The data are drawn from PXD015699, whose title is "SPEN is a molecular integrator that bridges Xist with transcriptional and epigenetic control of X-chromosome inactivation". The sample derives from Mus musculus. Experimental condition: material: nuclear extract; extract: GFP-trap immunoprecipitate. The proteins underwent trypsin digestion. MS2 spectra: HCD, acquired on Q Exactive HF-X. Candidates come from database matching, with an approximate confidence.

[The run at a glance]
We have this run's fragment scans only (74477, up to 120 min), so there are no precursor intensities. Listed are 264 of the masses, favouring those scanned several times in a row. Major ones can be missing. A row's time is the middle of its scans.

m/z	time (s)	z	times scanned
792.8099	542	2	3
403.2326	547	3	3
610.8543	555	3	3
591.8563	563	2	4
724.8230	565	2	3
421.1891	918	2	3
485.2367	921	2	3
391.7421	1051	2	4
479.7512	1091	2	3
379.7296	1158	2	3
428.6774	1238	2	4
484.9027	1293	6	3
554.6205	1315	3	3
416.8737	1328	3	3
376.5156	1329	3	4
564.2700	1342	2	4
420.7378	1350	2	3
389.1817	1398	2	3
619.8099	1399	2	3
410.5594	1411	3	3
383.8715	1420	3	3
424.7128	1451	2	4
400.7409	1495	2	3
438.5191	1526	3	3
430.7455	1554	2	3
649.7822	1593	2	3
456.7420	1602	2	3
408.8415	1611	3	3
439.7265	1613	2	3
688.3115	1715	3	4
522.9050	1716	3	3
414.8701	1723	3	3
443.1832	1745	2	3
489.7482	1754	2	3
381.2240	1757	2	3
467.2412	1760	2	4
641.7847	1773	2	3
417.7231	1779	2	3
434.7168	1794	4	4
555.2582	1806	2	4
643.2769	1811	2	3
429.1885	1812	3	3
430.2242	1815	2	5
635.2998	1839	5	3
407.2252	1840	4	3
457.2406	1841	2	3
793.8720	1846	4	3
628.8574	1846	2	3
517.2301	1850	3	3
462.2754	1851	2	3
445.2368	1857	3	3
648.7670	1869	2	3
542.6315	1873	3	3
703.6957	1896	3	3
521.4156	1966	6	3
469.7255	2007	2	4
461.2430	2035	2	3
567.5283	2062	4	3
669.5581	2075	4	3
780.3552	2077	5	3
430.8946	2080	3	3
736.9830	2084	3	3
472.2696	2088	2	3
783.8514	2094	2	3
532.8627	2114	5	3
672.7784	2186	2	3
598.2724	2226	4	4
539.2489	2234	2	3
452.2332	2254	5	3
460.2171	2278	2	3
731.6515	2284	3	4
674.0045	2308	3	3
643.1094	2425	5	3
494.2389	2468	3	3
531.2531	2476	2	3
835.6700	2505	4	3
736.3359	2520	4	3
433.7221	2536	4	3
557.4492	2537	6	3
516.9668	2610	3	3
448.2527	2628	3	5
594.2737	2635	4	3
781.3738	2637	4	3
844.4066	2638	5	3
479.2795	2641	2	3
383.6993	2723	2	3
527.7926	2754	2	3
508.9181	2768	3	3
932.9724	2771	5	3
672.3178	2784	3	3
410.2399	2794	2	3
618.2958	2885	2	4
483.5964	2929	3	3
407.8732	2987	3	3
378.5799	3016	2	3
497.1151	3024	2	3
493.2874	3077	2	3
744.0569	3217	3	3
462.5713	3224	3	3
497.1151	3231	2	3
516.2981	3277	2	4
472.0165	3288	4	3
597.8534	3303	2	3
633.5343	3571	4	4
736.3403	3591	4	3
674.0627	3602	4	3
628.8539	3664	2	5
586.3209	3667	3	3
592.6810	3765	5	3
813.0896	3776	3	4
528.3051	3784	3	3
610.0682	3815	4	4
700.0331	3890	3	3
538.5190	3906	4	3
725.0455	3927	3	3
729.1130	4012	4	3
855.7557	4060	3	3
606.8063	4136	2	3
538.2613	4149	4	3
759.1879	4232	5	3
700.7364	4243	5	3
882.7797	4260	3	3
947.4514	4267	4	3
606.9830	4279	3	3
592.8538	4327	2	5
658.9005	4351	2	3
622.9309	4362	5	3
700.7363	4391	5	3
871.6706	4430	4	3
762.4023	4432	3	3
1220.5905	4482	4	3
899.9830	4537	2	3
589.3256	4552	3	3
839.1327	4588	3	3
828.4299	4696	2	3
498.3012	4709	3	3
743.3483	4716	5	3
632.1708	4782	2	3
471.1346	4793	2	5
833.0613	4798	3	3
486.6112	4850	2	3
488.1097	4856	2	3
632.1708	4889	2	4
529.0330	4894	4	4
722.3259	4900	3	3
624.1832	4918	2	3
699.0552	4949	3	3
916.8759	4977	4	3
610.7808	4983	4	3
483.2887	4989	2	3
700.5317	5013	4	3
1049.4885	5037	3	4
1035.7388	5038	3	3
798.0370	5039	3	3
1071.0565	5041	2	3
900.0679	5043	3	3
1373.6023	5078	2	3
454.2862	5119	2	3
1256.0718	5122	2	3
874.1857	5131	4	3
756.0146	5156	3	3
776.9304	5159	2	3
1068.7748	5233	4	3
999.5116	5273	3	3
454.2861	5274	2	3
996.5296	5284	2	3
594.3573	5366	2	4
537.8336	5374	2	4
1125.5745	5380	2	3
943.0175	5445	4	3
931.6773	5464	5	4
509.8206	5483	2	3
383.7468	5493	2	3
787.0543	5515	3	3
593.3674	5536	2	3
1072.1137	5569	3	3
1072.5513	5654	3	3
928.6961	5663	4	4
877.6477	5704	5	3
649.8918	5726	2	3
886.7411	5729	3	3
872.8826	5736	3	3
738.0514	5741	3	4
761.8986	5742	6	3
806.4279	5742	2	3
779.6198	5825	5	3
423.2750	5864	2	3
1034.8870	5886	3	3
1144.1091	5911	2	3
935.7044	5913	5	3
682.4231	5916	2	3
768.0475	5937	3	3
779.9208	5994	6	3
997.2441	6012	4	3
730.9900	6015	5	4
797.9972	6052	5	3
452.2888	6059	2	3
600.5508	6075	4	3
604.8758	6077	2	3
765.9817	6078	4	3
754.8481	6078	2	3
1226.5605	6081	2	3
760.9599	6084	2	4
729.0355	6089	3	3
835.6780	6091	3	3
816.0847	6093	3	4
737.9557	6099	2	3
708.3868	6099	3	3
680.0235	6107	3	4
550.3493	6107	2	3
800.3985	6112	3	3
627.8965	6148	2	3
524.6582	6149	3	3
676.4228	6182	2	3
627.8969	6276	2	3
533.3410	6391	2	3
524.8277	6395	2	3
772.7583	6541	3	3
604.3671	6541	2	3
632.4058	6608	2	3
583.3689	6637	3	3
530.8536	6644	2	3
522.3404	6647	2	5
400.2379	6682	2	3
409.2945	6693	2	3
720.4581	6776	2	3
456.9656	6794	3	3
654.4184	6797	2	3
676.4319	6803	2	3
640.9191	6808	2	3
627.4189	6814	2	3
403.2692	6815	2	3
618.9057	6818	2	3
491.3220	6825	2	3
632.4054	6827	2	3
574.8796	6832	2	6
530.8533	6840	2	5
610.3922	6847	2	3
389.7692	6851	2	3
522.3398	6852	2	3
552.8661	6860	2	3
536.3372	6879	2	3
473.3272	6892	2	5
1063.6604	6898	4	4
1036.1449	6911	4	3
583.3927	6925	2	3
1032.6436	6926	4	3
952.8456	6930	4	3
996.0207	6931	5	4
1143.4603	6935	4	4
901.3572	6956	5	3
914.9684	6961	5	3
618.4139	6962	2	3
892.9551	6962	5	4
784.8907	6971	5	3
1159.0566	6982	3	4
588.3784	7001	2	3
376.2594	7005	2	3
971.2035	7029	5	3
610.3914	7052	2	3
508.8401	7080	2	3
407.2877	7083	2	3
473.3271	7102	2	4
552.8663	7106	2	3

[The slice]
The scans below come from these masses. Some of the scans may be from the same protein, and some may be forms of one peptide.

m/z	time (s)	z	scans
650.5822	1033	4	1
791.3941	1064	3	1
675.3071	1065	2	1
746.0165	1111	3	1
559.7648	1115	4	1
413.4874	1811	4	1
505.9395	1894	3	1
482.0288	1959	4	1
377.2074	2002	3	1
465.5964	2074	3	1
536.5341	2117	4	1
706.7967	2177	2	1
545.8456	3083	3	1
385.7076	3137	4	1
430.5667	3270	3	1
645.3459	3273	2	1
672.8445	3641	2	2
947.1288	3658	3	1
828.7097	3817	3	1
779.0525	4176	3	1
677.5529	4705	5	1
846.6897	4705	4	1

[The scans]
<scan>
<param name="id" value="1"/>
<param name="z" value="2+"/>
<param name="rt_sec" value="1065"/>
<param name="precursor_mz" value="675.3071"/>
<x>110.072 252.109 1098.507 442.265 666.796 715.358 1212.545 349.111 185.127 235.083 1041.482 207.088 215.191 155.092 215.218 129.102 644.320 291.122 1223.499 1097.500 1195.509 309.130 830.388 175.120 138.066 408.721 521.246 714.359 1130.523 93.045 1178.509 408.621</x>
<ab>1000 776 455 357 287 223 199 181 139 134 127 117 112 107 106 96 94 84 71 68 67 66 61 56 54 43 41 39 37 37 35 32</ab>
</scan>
Proposed peptides:
1. HNGPNDASDGTVR(+10.01) - 99%
Protein: Heterogeneous nuclear ribonucleoprotein H3 (Hnrnph3, D3Z3N4)
Labelled peaks: Imm-H at 110.072 | y1 at 185.127 | b2-NH3 at 235.083 | b2 at 252.109 | b3-H2O at 291.122 | b3 at 309.130 | y4 at 442.265 | y10++ at 521.246 | y6 at 644.320 | precursor-NH3++ at 666.796 | y7 at 715.358 | y8 at 830.388 | y10 at 1041.482 | y11 at 1098.507 | y12 at 1212.545

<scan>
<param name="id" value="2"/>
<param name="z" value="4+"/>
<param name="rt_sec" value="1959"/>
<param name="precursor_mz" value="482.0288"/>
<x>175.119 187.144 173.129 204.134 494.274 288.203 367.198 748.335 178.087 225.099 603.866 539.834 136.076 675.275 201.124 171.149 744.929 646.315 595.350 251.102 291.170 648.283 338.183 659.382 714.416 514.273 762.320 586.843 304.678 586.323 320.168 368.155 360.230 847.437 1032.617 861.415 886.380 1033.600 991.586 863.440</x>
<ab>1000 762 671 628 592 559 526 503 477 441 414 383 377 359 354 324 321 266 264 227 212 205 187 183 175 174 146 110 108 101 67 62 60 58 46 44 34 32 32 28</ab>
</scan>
Proposed peptides:
1. HSLVGPQQIGGRPAPVRR - 90%
Protein: SH3KBP1-binding protein 1 (Shkbp1, Q6P7W2)
Labelled peaks: y1 at 175.119 | b2 at 225.099 | b3-H2O at 320.168 | b3 at 338.183 | b5 at 494.274 | y10++ at 539.834 | y11-NH3++ at 595.350 | y11++ at 603.866 | y12-NH3++ at 659.382 | y14++ at 744.929 | b8 at 847.437

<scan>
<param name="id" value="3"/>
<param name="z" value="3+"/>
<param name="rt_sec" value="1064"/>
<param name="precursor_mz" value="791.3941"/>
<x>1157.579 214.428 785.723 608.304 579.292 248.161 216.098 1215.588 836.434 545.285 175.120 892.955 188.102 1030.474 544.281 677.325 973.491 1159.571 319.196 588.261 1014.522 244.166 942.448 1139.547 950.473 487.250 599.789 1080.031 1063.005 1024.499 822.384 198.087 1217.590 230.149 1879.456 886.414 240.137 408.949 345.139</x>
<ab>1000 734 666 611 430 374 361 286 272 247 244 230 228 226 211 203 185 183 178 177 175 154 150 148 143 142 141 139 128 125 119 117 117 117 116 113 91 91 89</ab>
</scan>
Proposed peptides:
1. NTEKDKGEQGKPSHSETSLATK - 90%
Protein: Nuclear speckle splicing regulatory protein 1 (Nsrp1, Q5NCR9)
Labelled peaks: a2 at 188.102 | b2-H2O at 198.087 | b2 at 216.098 | y2-H2O at 230.149 | y2 at 248.161 | y3 at 319.196 | b3 at 345.139 | y9++ at 487.250 | y11++ at 579.292 | b5 at 588.261 | b11-NH3++ at 599.789 | b11++ at 608.304 | precursor-NH3+++ at 785.723 | y8 at 836.434 | y17++ at 892.955 | y18++ at 950.473 | y9 at 973.491 | y19++ at 1014.522 | b9 at 1030.474 | b20++ at 1063.005 | y11 at 1157.579 | b11 at 1215.588

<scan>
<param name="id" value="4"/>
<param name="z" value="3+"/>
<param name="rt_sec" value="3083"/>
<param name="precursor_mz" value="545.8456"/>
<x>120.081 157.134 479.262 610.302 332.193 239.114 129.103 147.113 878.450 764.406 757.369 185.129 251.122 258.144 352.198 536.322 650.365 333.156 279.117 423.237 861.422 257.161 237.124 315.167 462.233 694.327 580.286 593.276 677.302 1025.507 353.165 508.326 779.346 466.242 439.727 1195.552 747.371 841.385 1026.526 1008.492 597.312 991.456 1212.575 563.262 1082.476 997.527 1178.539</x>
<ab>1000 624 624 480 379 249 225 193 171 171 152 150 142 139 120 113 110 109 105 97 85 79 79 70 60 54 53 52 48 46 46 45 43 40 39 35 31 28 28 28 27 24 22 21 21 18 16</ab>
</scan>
Proposed peptides: no reliable match
Seems to contain ions of: AITHLNNNFMFGQK (3+), giving y1 at 147.113 | b2 at 185.129 | y3 at 332.193 | b4 at 423.237 | y4 at 479.262 | b5 at 536.322 | y5 at 610.302 | b6 at 650.365 | y6 at 757.369 | b7 at 764.406 | b8 at 878.450

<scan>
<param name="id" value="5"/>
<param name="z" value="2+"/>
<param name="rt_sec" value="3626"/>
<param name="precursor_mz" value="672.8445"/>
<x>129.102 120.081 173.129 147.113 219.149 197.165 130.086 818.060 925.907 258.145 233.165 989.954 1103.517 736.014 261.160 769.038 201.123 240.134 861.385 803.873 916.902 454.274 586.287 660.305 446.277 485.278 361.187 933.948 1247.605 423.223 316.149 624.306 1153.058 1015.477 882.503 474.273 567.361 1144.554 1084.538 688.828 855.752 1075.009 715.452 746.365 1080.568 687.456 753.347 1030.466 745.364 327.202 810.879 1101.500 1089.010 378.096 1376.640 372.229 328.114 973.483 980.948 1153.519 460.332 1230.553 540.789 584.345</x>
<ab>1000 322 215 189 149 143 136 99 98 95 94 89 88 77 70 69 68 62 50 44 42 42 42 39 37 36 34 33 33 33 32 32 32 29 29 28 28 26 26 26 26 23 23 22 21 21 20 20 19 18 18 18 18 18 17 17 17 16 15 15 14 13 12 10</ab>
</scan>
Proposed peptides:
1. SLDM(+15.99)DSIIAEVK(+8.01) - 55%
Labelled peaks: a2 at 173.129 | b2 at 201.123 | b3 at 316.149 | y4 at 454.274 | y5 at 567.361 | y8 at 882.503 | y10-CH4SO at 1080.568 | y10 at 1144.554

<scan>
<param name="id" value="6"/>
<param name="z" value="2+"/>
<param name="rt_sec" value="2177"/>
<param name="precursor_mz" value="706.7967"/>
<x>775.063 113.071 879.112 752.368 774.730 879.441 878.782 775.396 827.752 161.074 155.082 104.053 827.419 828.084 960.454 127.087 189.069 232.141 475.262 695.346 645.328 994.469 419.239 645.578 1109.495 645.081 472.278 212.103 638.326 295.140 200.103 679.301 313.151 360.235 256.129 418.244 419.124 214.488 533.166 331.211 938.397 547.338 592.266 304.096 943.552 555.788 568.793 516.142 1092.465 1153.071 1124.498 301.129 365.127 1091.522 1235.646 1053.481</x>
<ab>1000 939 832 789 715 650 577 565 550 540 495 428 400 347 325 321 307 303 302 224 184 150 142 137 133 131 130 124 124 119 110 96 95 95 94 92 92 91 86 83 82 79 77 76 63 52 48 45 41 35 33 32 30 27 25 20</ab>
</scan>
Proposed peptides:
1. DGMDNQGGYGSVGR - 99%
Protein: Heterogeneous nuclear ribonucleoprotein H3 (Hnrnph3, D3Z3N4)
Labelled peaks: Imm-M at 104.053 | y2 at 232.141 | b3 at 304.096 | y3 at 331.211 | y4 at 418.244 | b4 at 419.124 | y5 at 475.262 | b5-NH3 at 516.142 | b5 at 533.166 | y6 at 638.326 | y7 at 695.346 | y8 at 752.368 | y10 at 994.469 | y11-NH3 at 1092.465 | y11 at 1109.495

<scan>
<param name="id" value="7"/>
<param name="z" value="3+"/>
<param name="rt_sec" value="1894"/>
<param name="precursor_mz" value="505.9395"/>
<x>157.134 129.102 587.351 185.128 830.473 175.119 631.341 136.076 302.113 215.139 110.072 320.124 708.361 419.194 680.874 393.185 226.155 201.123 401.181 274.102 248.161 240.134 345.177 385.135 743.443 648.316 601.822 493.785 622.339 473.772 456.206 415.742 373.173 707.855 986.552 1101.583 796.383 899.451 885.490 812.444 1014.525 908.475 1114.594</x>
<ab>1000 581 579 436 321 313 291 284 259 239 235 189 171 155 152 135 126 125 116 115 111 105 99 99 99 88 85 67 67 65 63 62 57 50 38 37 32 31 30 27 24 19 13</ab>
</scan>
Proposed peptides:
1. ALETDGVSGVPKQSK - 99%
Protein: Polycomb protein Suz12 (Suz12, Q80U70)
Labelled peaks: y1-H2O at 129.102 | a2 at 157.134 | b2 at 185.128 | int. TDG at 274.102 | y3-NH3 at 345.177 | int. TDGV at 373.173 | y8++ at 415.742 | y10++ at 493.785 | y5 at 587.351 | y12++ at 601.822 | y7 at 743.443 | y8 at 830.473 | y11 at 1101.583

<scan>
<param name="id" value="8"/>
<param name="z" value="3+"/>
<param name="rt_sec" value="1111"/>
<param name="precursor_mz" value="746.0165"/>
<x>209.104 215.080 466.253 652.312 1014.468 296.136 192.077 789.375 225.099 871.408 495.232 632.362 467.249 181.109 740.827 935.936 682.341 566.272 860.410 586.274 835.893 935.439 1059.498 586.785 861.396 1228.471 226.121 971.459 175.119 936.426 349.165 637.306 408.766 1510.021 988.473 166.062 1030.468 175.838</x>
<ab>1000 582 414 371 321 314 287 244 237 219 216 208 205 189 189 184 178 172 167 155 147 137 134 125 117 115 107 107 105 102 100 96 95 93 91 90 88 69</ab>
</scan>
Proposed peptides:
1. AHSAGAAASGGGGPQAQAHGEPHGR - 99%
Protein: 7SK snRNA methylphosphate capping enzyme (Mepce, Q8K3A9)
Labelled peaks: y1 at 175.119 | a2 at 181.109 | b2 at 209.104 | int. HS at 225.099 | int. PQ at 226.121 | b3 at 296.136 | b4-H2O at 349.165 | y4 at 466.253 | b6 at 495.232 | b7 at 566.272 | b8 at 637.306 | y6 at 652.312 | y7 at 789.375 | y18++ at 835.893 | y8 at 860.410 | y19++ at 871.408 | y21++ at 935.439 | y21++ isotope at 935.936 | y9 at 988.473 | y23++ at 1014.468

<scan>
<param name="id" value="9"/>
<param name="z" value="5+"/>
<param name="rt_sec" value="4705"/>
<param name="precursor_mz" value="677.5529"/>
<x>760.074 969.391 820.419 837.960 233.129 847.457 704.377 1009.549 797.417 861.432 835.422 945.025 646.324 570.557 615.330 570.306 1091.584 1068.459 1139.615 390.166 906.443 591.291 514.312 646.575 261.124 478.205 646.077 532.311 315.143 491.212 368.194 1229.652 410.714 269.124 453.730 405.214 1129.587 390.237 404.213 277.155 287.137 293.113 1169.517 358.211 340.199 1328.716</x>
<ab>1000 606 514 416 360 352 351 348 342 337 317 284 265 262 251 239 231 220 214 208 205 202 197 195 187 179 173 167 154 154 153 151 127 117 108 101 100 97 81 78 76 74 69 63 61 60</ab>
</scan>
Proposed peptides:
1. WQYLLMAAEPYETIAFKVPSREIDKAEGK - 99%
Protein: Splicing factor 3A subunit 2 (Sf3a2, G3UVU2)
Labelled peaks: int. PY-CO at 233.129 | int. PY at 261.124 | int. YL at 277.155 | int. YE at 293.113 | b2 at 315.143 | int. EPY at 390.166 | int. YLL at 390.237 | y4 at 404.213 | int. QYL at 405.214 | b3 at 478.205 | int. PYET at 491.212 | y5 at 532.311 | b4 at 591.291 | y11++ at 615.330 | b5 at 704.377 | y20+++ at 760.074 | b6 at 835.422 | y15++ at 837.960 | b7 at 906.443 | y17++ at 945.025 | y18++ at 1009.549 | y20++ at 1139.615 | y11 at 1229.652 | y12 at 1328.716

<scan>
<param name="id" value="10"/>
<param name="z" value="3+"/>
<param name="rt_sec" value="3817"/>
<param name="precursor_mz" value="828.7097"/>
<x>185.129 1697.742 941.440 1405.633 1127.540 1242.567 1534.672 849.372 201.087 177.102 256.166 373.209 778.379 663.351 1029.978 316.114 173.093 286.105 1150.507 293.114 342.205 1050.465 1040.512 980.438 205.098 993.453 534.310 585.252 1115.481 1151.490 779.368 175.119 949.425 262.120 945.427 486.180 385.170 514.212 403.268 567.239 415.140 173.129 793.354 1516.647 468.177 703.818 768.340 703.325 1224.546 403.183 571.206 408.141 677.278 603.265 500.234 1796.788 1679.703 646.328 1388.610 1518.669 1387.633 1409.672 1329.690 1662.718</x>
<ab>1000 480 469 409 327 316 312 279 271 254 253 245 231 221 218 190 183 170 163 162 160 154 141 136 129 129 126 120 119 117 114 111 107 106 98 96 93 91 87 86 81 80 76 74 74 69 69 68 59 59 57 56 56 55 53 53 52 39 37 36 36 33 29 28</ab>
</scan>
Proposed peptides:
1. ALAEDSTVYEYDSVYDEMQKK - 99%
Protein: Nuclear speckle splicing regulatory protein 1 (Nsrp1, Q5NCR9)
Labelled peaks: int. AE-CO at 173.093 | b2 at 185.129 | int. AE at 201.087 | b3 at 256.166 | int. YE at 293.114 | int. AED at 316.114 | int. DSTV at 403.183 | y3 at 403.268 | int. EYD at 408.141 | b5 at 500.234 | y4 at 534.310 | int. YEYD at 571.206 | y5-NH3 at 646.328 | y5 at 663.351 | y11++ at 703.325 | y6 at 778.379 | y13++ at 849.372 | y7 at 941.440 | y15++ at 949.425 | y8 at 1040.512 | y17++ at 1050.465 | y9 at 1127.540 | y19++ at 1150.507 | b11-H2O at 1224.546 | b11 at 1242.567 | y11-H2O at 1387.633 | y11-NH3 at 1388.610 | y11 at 1405.633 | y12-H2O at 1516.647 | y12 at 1534.672 | y13 at 1697.742 | y14 at 1796.788

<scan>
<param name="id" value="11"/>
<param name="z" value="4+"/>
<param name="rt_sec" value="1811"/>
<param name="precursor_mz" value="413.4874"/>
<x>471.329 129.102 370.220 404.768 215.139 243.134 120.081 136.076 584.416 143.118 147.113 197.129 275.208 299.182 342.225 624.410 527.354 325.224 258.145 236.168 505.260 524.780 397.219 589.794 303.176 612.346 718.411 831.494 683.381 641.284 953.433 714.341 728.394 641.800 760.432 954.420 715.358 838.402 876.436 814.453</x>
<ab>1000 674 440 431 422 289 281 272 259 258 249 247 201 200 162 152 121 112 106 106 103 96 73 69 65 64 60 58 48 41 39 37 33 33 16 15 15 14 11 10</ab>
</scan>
Proposed peptides:
1. RAAALEAHLDVTKQK - 99%
Protein: Nuclear speckle splicing regulatory protein 1 (Nsrp1, Q5NCR9)
Labelled peaks: y1-H2O at 129.102 | y1 at 147.113 | y2-NH3 at 258.145 | b3 at 299.182 | a4 at 342.225 | b4 at 370.220 | b10++ at 524.780 | b6 at 612.346 | b7 at 683.381 | y6 at 718.411 | y7 at 831.494

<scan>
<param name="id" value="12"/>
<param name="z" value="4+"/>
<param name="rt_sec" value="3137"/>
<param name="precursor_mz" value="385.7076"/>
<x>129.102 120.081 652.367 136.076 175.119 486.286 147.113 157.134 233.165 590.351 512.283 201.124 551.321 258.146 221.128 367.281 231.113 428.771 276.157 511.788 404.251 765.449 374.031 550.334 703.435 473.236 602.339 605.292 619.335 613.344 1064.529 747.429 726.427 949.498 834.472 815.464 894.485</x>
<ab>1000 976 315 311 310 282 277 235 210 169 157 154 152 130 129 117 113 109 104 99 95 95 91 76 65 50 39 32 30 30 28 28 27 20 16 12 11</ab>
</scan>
Proposed peptides:
1. TFKVDDMLSKVEK - 99%
Protein: Polycomb protein Suz12 (Suz12, Q80U70)
Labelled peaks: Imm-F at 120.081 | y1-H2O at 129.102 | y1 at 147.113 | a2 at 221.128 | b2-H2O at 231.113 | y2-H2O at 258.146 | y2 at 276.157 | y5 at 590.351 | y6 at 703.435 | y7 at 834.472 | y8 at 949.498 | y9 at 1064.529

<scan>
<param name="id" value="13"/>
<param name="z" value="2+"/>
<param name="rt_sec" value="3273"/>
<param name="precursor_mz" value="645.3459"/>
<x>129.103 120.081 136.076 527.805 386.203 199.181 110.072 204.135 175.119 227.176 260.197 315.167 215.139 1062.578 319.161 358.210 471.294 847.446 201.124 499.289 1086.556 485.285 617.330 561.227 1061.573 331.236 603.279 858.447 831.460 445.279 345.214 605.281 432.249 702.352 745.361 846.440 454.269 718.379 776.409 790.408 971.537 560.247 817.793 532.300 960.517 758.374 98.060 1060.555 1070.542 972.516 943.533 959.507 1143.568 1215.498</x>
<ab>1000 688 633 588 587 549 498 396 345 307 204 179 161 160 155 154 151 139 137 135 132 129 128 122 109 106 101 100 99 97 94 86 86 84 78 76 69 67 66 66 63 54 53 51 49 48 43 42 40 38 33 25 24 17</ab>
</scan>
Proposed peptides:
1. RATWETILDGK - 90%
Protein: Polycomb protein Suz12 (Suz12, Q80U70)
Labelled peaks: y1-H2O at 129.103 | y2 at 204.135 | y3 at 319.161 | y4 at 432.249 | b6 at 745.361 | b7 at 858.447 | a8 at 943.533 | b8 at 971.537 | b9 at 1086.556 | b10 at 1143.568

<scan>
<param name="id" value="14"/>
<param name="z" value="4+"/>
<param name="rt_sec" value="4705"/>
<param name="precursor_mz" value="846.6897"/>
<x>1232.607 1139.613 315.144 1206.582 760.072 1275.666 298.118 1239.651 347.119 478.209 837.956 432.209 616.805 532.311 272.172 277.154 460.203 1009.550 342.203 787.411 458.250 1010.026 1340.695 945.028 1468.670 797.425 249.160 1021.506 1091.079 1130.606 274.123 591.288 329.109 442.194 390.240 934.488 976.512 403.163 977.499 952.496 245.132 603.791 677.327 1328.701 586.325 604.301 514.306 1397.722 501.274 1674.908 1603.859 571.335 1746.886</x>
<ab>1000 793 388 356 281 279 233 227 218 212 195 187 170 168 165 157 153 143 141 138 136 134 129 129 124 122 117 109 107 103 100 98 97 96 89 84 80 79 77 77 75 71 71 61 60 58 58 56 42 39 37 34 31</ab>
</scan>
Same neutral mass as scan 9, in a different charge state and at about the same time. Recurring here: that scan's b4, y5, y12, y15++, y17++, y18++, y20++ and y20+++.
Proposed peptides:
1. WQYLLMAAEPYETIAFKVPSREIDKAEGK - 99%
Protein: Splicing factor 3A subunit 2 (Sf3a2, G3UVU2)
Labelled peaks: int. LM at 245.132 | int. YL-CO at 249.160 | int. MAA at 274.123 | int. YL at 277.154 | b2-NH3 at 298.118 | b2 at 315.144 | int. YLL at 390.240 | int. MAAE at 403.163 | b3-H2O at 460.203 | b3 at 478.209 | y5-H2O at 514.306 | y5 at 532.311 | b4 at 591.288 | int. PYETI at 604.301 | y20+++ at 760.072 | y15++ at 837.956 | y17++ at 945.028 | b8 at 977.499 | y18++ at 1009.550 | y19++ at 1091.079 | y20-H2O++ at 1130.606 | y20++ at 1139.613 | y22++ at 1239.651 | y12 at 1328.701 | y24++ at 1340.695 | y14 at 1603.859 | y15 at 1674.908
Looks chimeric with: SGSDLPNSFSEIWPR (2+), giving y2 at 272.172 | b4 at 347.119 | y3 at 458.250 | y4 at 571.335 | y6 at 787.411 | y8 at 1021.506 | y10 at 1232.607

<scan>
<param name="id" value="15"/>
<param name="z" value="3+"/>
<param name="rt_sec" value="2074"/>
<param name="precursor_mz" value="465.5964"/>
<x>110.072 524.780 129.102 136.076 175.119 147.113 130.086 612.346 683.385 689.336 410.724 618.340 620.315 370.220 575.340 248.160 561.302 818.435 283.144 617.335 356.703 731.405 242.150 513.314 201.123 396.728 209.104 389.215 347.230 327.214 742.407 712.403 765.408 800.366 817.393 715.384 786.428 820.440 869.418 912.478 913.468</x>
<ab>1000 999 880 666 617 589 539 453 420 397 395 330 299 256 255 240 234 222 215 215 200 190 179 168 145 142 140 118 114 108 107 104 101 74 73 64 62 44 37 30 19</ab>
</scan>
Compared with scan 11, the neutral mass is about 256.15 Da lighter. Shared peaks include that scan's b4, b6, b7, b10++ and y1. Shifted by that mass: scan 11's y7 to 575.340 (y5 here).
Proposed peptides:
1. RAAALEAHLDVTK - 99%
Protein: Nuclear speckle splicing regulatory protein 1 (Nsrp1, Q5NCR9)
Labelled peaks: Imm-H at 110.072 | y1-H2O at 129.102 | y1-NH3 at 130.086 | y1 at 147.113 | int. VT at 201.123 | int. AH at 209.104 | y2 at 248.160 | y3 at 347.230 | y6++ at 356.703 | b4 at 370.220 | b8++ at 410.724 | b10++ at 524.780 | y5 at 575.340 | b6 at 612.346 | b7 at 683.385 | y6 at 712.403 | b8 at 820.440 | y8 at 912.478

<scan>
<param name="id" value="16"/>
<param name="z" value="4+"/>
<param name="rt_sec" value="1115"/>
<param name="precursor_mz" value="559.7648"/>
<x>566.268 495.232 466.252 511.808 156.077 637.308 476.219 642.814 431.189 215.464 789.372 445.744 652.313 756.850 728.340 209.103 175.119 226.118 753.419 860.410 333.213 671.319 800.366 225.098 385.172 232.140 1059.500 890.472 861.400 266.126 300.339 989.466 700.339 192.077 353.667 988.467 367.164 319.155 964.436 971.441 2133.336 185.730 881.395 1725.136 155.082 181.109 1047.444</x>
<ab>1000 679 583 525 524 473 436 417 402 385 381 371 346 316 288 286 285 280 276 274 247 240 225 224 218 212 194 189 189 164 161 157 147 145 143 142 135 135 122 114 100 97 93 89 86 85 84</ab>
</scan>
The same neutral mass as scan 8, at another charge and at about the same time. Recurring here: scan 8's b7, b8, y1, y4, y6, y7, y8 and y9.
Proposed peptides:
1. AHSAGAAASGGGGPQAQAHGEPHGR - 99%
Protein: 7SK snRNA methylphosphate capping enzyme (Mepce, Q8K3A9)
Labelled peaks: int. GP at 155.082 | y1 at 175.119 | a2 at 181.109 | b2 at 209.103 | int. HS at 225.098 | int. PQ at 226.118 | y2 at 232.140 | int. AHG at 266.126 | b8++ at 319.155 | b9-H2O++ at 353.667 | y4 at 466.252 | b6 at 495.232 | b7 at 566.268 | b8 at 637.308 | y12++ at 642.814 | y6 at 652.313 | y13++ at 671.319 | y15++ at 728.340 | y16++ at 756.850 | y7 at 789.372 | y17++ at 800.366 | y8 at 860.410 | y9-NH3 at 971.441 | y9 at 988.467 | y9 isotope at 989.466 | y10 at 1059.500

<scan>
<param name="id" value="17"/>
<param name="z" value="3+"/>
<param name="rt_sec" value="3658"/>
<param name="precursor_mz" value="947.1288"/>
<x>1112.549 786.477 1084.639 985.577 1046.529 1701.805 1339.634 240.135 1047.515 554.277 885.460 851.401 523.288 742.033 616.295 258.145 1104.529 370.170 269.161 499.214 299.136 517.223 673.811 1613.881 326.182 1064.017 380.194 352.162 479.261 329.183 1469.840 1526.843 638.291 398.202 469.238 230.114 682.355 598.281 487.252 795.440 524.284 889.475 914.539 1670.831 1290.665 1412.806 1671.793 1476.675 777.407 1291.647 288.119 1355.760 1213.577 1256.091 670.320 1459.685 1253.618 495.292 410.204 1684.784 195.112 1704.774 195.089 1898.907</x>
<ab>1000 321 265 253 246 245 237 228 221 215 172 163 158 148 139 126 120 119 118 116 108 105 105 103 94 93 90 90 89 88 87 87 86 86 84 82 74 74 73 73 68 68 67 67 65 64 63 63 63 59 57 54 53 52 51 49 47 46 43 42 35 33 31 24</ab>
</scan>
Proposed peptides:
1. VSAASAEPPNTLPGAHPGLSESTNPMGHL - 90%
Protein: Transcription factor 12 (Tcf12, Q61286)
Labelled peaks: int. GH at 195.089 | int. PP at 195.112 | int. SAA at 230.114 | b3-H2O at 240.135 | b3 at 258.145 | y2 at 269.161 | int. SAE at 288.119 | y3 at 326.182 | b4 at 329.183 | b5-H2O at 398.202 | int. PPNT at 410.204 | b6-H2O at 469.238 | b6 at 487.252 | int. PPNTL at 523.288 | y5 at 554.277 | b7-H2O at 598.281 | b7 at 616.295 | y13++ at 670.320 | y17++ at 851.401 | y21++ at 1064.017 | y22++ at 1112.549 | y25++ at 1256.091 | y13 at 1339.634 | y17-NH3 at 1684.784 | y17 at 1701.805 | y19-NH3 at 1898.907

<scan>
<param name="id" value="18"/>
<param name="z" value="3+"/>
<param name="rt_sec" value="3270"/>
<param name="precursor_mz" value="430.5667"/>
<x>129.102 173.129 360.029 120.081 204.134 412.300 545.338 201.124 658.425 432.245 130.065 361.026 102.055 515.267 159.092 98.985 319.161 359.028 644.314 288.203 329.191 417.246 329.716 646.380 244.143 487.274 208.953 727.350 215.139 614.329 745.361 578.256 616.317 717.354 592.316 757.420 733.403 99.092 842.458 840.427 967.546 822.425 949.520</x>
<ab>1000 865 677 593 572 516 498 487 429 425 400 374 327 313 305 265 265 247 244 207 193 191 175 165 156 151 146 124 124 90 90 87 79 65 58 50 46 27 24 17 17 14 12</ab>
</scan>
The same neutral mass as scan 13, in a different charge state and at about the same time. Shared peaks include scan 13's b6, y2, y3 and y4.
Proposed peptides:
1. RATWETILDGK - 99%
Protein: Polycomb protein Suz12 (Suz12, Q80U70)
Labelled peaks: Imm-E at 102.055 | y1-H2O at 129.102 | Imm-W at 159.092 | y2 at 204.134 | y3 at 319.161 | b3 at 329.191 | y4 at 432.245 | a4 at 487.274 | b4 at 515.267 | a5 at 616.317 | b5 at 644.314 | y6 at 646.380 | b6-H2O at 727.350 | b6 at 745.361 | b7-H2O at 840.427

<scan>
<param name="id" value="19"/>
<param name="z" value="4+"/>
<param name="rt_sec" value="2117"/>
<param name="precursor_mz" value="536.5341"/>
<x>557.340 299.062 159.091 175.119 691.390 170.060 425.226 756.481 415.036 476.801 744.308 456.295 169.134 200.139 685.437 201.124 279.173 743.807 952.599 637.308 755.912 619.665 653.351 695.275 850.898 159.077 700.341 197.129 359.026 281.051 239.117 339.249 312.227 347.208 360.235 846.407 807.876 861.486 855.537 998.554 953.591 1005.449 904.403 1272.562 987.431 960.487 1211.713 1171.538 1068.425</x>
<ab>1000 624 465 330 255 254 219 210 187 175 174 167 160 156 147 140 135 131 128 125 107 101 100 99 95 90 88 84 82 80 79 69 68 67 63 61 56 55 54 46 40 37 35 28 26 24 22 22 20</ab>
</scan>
Proposed peptides:
1. WTGETNDKSTAPVAKPLATR - 90%
Protein: Polycomb protein Suz12 (Suz12, Q80U70)
Labelled peaks: Imm-W at 159.091 | y1 at 175.119 | y5++ at 279.173 | y3 at 347.208 | y9++ at 476.801 | y5 at 557.340 | y6 at 685.437 | y7 at 756.481 | y8 at 855.537 | y9 at 952.599 | y12 at 1211.713

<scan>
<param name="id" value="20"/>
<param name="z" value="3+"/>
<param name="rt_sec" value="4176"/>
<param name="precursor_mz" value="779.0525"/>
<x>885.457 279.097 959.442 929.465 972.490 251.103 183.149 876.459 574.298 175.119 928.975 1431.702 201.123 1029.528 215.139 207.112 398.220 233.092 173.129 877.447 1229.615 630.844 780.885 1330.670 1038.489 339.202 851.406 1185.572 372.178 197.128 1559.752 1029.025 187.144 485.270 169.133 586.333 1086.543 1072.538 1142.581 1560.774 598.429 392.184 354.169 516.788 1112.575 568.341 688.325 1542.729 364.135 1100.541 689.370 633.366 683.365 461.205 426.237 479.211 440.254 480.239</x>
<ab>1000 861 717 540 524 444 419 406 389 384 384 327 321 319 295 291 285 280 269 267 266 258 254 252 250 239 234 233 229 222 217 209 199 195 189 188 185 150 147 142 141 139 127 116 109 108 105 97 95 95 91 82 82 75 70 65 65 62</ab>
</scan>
Proposed peptides:
1. YDLSSPIQTTSTLYERGFEK - 99%
Protein: Transmembrane protein 214 (Tmem214, Q8BM55)
Labelled peaks: a2 at 251.103 | b2 at 279.097 | int. PIQ at 339.202 | b3 at 392.184 | int. SPIQ at 426.237 | b4-H2O at 461.205 | b4 at 479.211 | y4 at 480.239 | y15-H2O++ at 876.459 | y15++ at 885.457 | y16++ at 928.975 | y17++ at 972.490 | y18++ at 1029.025 | y18++ isotope at 1029.528 | y19++ at 1086.543 | y9 at 1142.581 | y10 at 1229.615 | y11 at 1330.670 | y12 at 1431.702 | y13-NH3 at 1542.729 | y13 at 1559.752

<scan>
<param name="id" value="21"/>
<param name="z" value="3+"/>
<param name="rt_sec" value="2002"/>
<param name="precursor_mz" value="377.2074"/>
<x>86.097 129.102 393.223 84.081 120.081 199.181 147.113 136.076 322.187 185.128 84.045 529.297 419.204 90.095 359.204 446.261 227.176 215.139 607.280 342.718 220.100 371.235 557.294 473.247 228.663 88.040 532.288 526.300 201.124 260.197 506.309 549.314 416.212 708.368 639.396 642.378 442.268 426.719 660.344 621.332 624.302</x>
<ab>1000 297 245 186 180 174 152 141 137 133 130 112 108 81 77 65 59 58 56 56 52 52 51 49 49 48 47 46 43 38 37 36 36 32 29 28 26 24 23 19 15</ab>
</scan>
Proposed peptides:
1. SLSMLHYLR(+10.01) - 25%
Protein: Genetic suppressor element 1 (Gse1, Q3U3C9), if the peptide is right
Labelled peaks: Imm-L/I at 86.097 | Imm-Y at 136.076 | y1 at 185.128 | b2 at 201.124 | b8++ at 473.247

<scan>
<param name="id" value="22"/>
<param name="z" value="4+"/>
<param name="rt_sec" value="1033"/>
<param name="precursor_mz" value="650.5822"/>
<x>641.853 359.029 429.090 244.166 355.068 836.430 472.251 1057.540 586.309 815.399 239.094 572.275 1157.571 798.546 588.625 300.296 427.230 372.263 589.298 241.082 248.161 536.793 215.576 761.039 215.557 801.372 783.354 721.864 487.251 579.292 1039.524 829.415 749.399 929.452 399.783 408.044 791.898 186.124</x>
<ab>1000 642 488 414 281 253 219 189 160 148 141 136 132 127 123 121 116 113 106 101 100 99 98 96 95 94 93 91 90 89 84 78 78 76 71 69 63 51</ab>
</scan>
Compared with scan 3, the neutral mass is about 227.14 Da heavier. Recurring here: that scan's y2, y8, y9++, y11 and y11++. Moved by the same mass, divided by the ion's charge: scan 3's b3 to 572.275 (b5 here), b5 to 815.399 (b7 here), b11++ to 721.864 (b13++ here).
Proposed peptides:
1. ARNTEKDKGEQGKPSHSETSLATK - 90%
Protein: Nuclear speckle splicing regulatory protein 1 (Nsrp1, Q5NCR9)
Labelled peaks: y2 at 248.161 | b8++ at 472.251 | y9++ at 487.251 | b5 at 572.275 | y11++ at 579.292 | b16+++ at 588.625 | b13++ at 721.864 | y7 at 749.399 | b21+++ at 761.039 | y15-NH3++ at 791.898 | b7 at 815.399 | y8 at 836.430 | y11 at 1157.571

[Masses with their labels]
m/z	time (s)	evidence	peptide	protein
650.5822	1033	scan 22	ARNTEKDKGEQGKPSHSETSLATK	Nsrp1
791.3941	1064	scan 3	NTEKDKGEQGKPSHSETSLATK	Nsrp1
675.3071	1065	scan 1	HNGPNDASDGTVR(+10.01)	Hnrnph3
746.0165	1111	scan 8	AHSAGAAASGGGGPQAQAHGEPHGR	Mepce
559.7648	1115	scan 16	AHSAGAAASGGGGPQAQAHGEPHGR	Mepce
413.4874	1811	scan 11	RAAALEAHLDVTKQK	Nsrp1
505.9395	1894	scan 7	ALETDGVSGVPKQSK	Suz12
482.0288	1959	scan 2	HSLVGPQQIGGRPAPVRR	Shkbp1
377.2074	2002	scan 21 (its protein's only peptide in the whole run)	SLSMLHYLR(+10.01) (only a guess)	Gse1, if the peptide is right (rests on one peptide)
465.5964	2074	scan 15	RAAALEAHLDVTK	Nsrp1
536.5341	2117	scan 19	WTGETNDKSTAPVAKPLATR	Suz12
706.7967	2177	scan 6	DGMDNQGGYGSVGR	Hnrnph3
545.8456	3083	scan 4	unknown	-
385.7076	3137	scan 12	TFKVDDMLSKVEK	Suz12
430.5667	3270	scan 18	RATWETILDGK	Suz12
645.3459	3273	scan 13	RATWETILDGK	Suz12
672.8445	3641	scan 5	SLDM(+15.99)DSIIAEVK(+8.01) (uncertain)	-
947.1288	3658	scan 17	VSAASAEPPNTLPGAHPGLSESTNPMGHL	Tcf12
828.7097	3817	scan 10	ALAEDSTVYEYDSVYDEMQKK	Nsrp1
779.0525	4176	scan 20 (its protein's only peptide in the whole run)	YDLSSPIQTTSTLYERGFEK	Tmem214 (rests on one peptide)
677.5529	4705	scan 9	WQYLLMAAEPYETIAFKVPSREIDKAEGK	Sf3a2
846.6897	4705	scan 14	WQYLLMAAEPYETIAFKVPSREIDKAEGK	Sf3a2

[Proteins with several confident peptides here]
- Scans 1 and 6: 2 peptides of Heterogeneous nuclear ribonucleoprotein H3 (Hnrnph3, D3Z3N4). These scans cover residues 7-19 and 288-301 of its 346 residues.
- Scans 3, 10, 11, 15 and 22: 5 peptides of Nuclear speckle splicing regulatory protein 1 (Nsrp1, Q5NCR9). These scans cover residues 64-84, 163-177 and 460-483 of its 542 residues.
- Scans 7, 12, 13, 18 and 19: 4 peptides of Polycomb protein Suz12 (Suz12, Q80U70). These scans cover residues 133-145, 333-343, 363-382 and 723-737 of its 741 residues.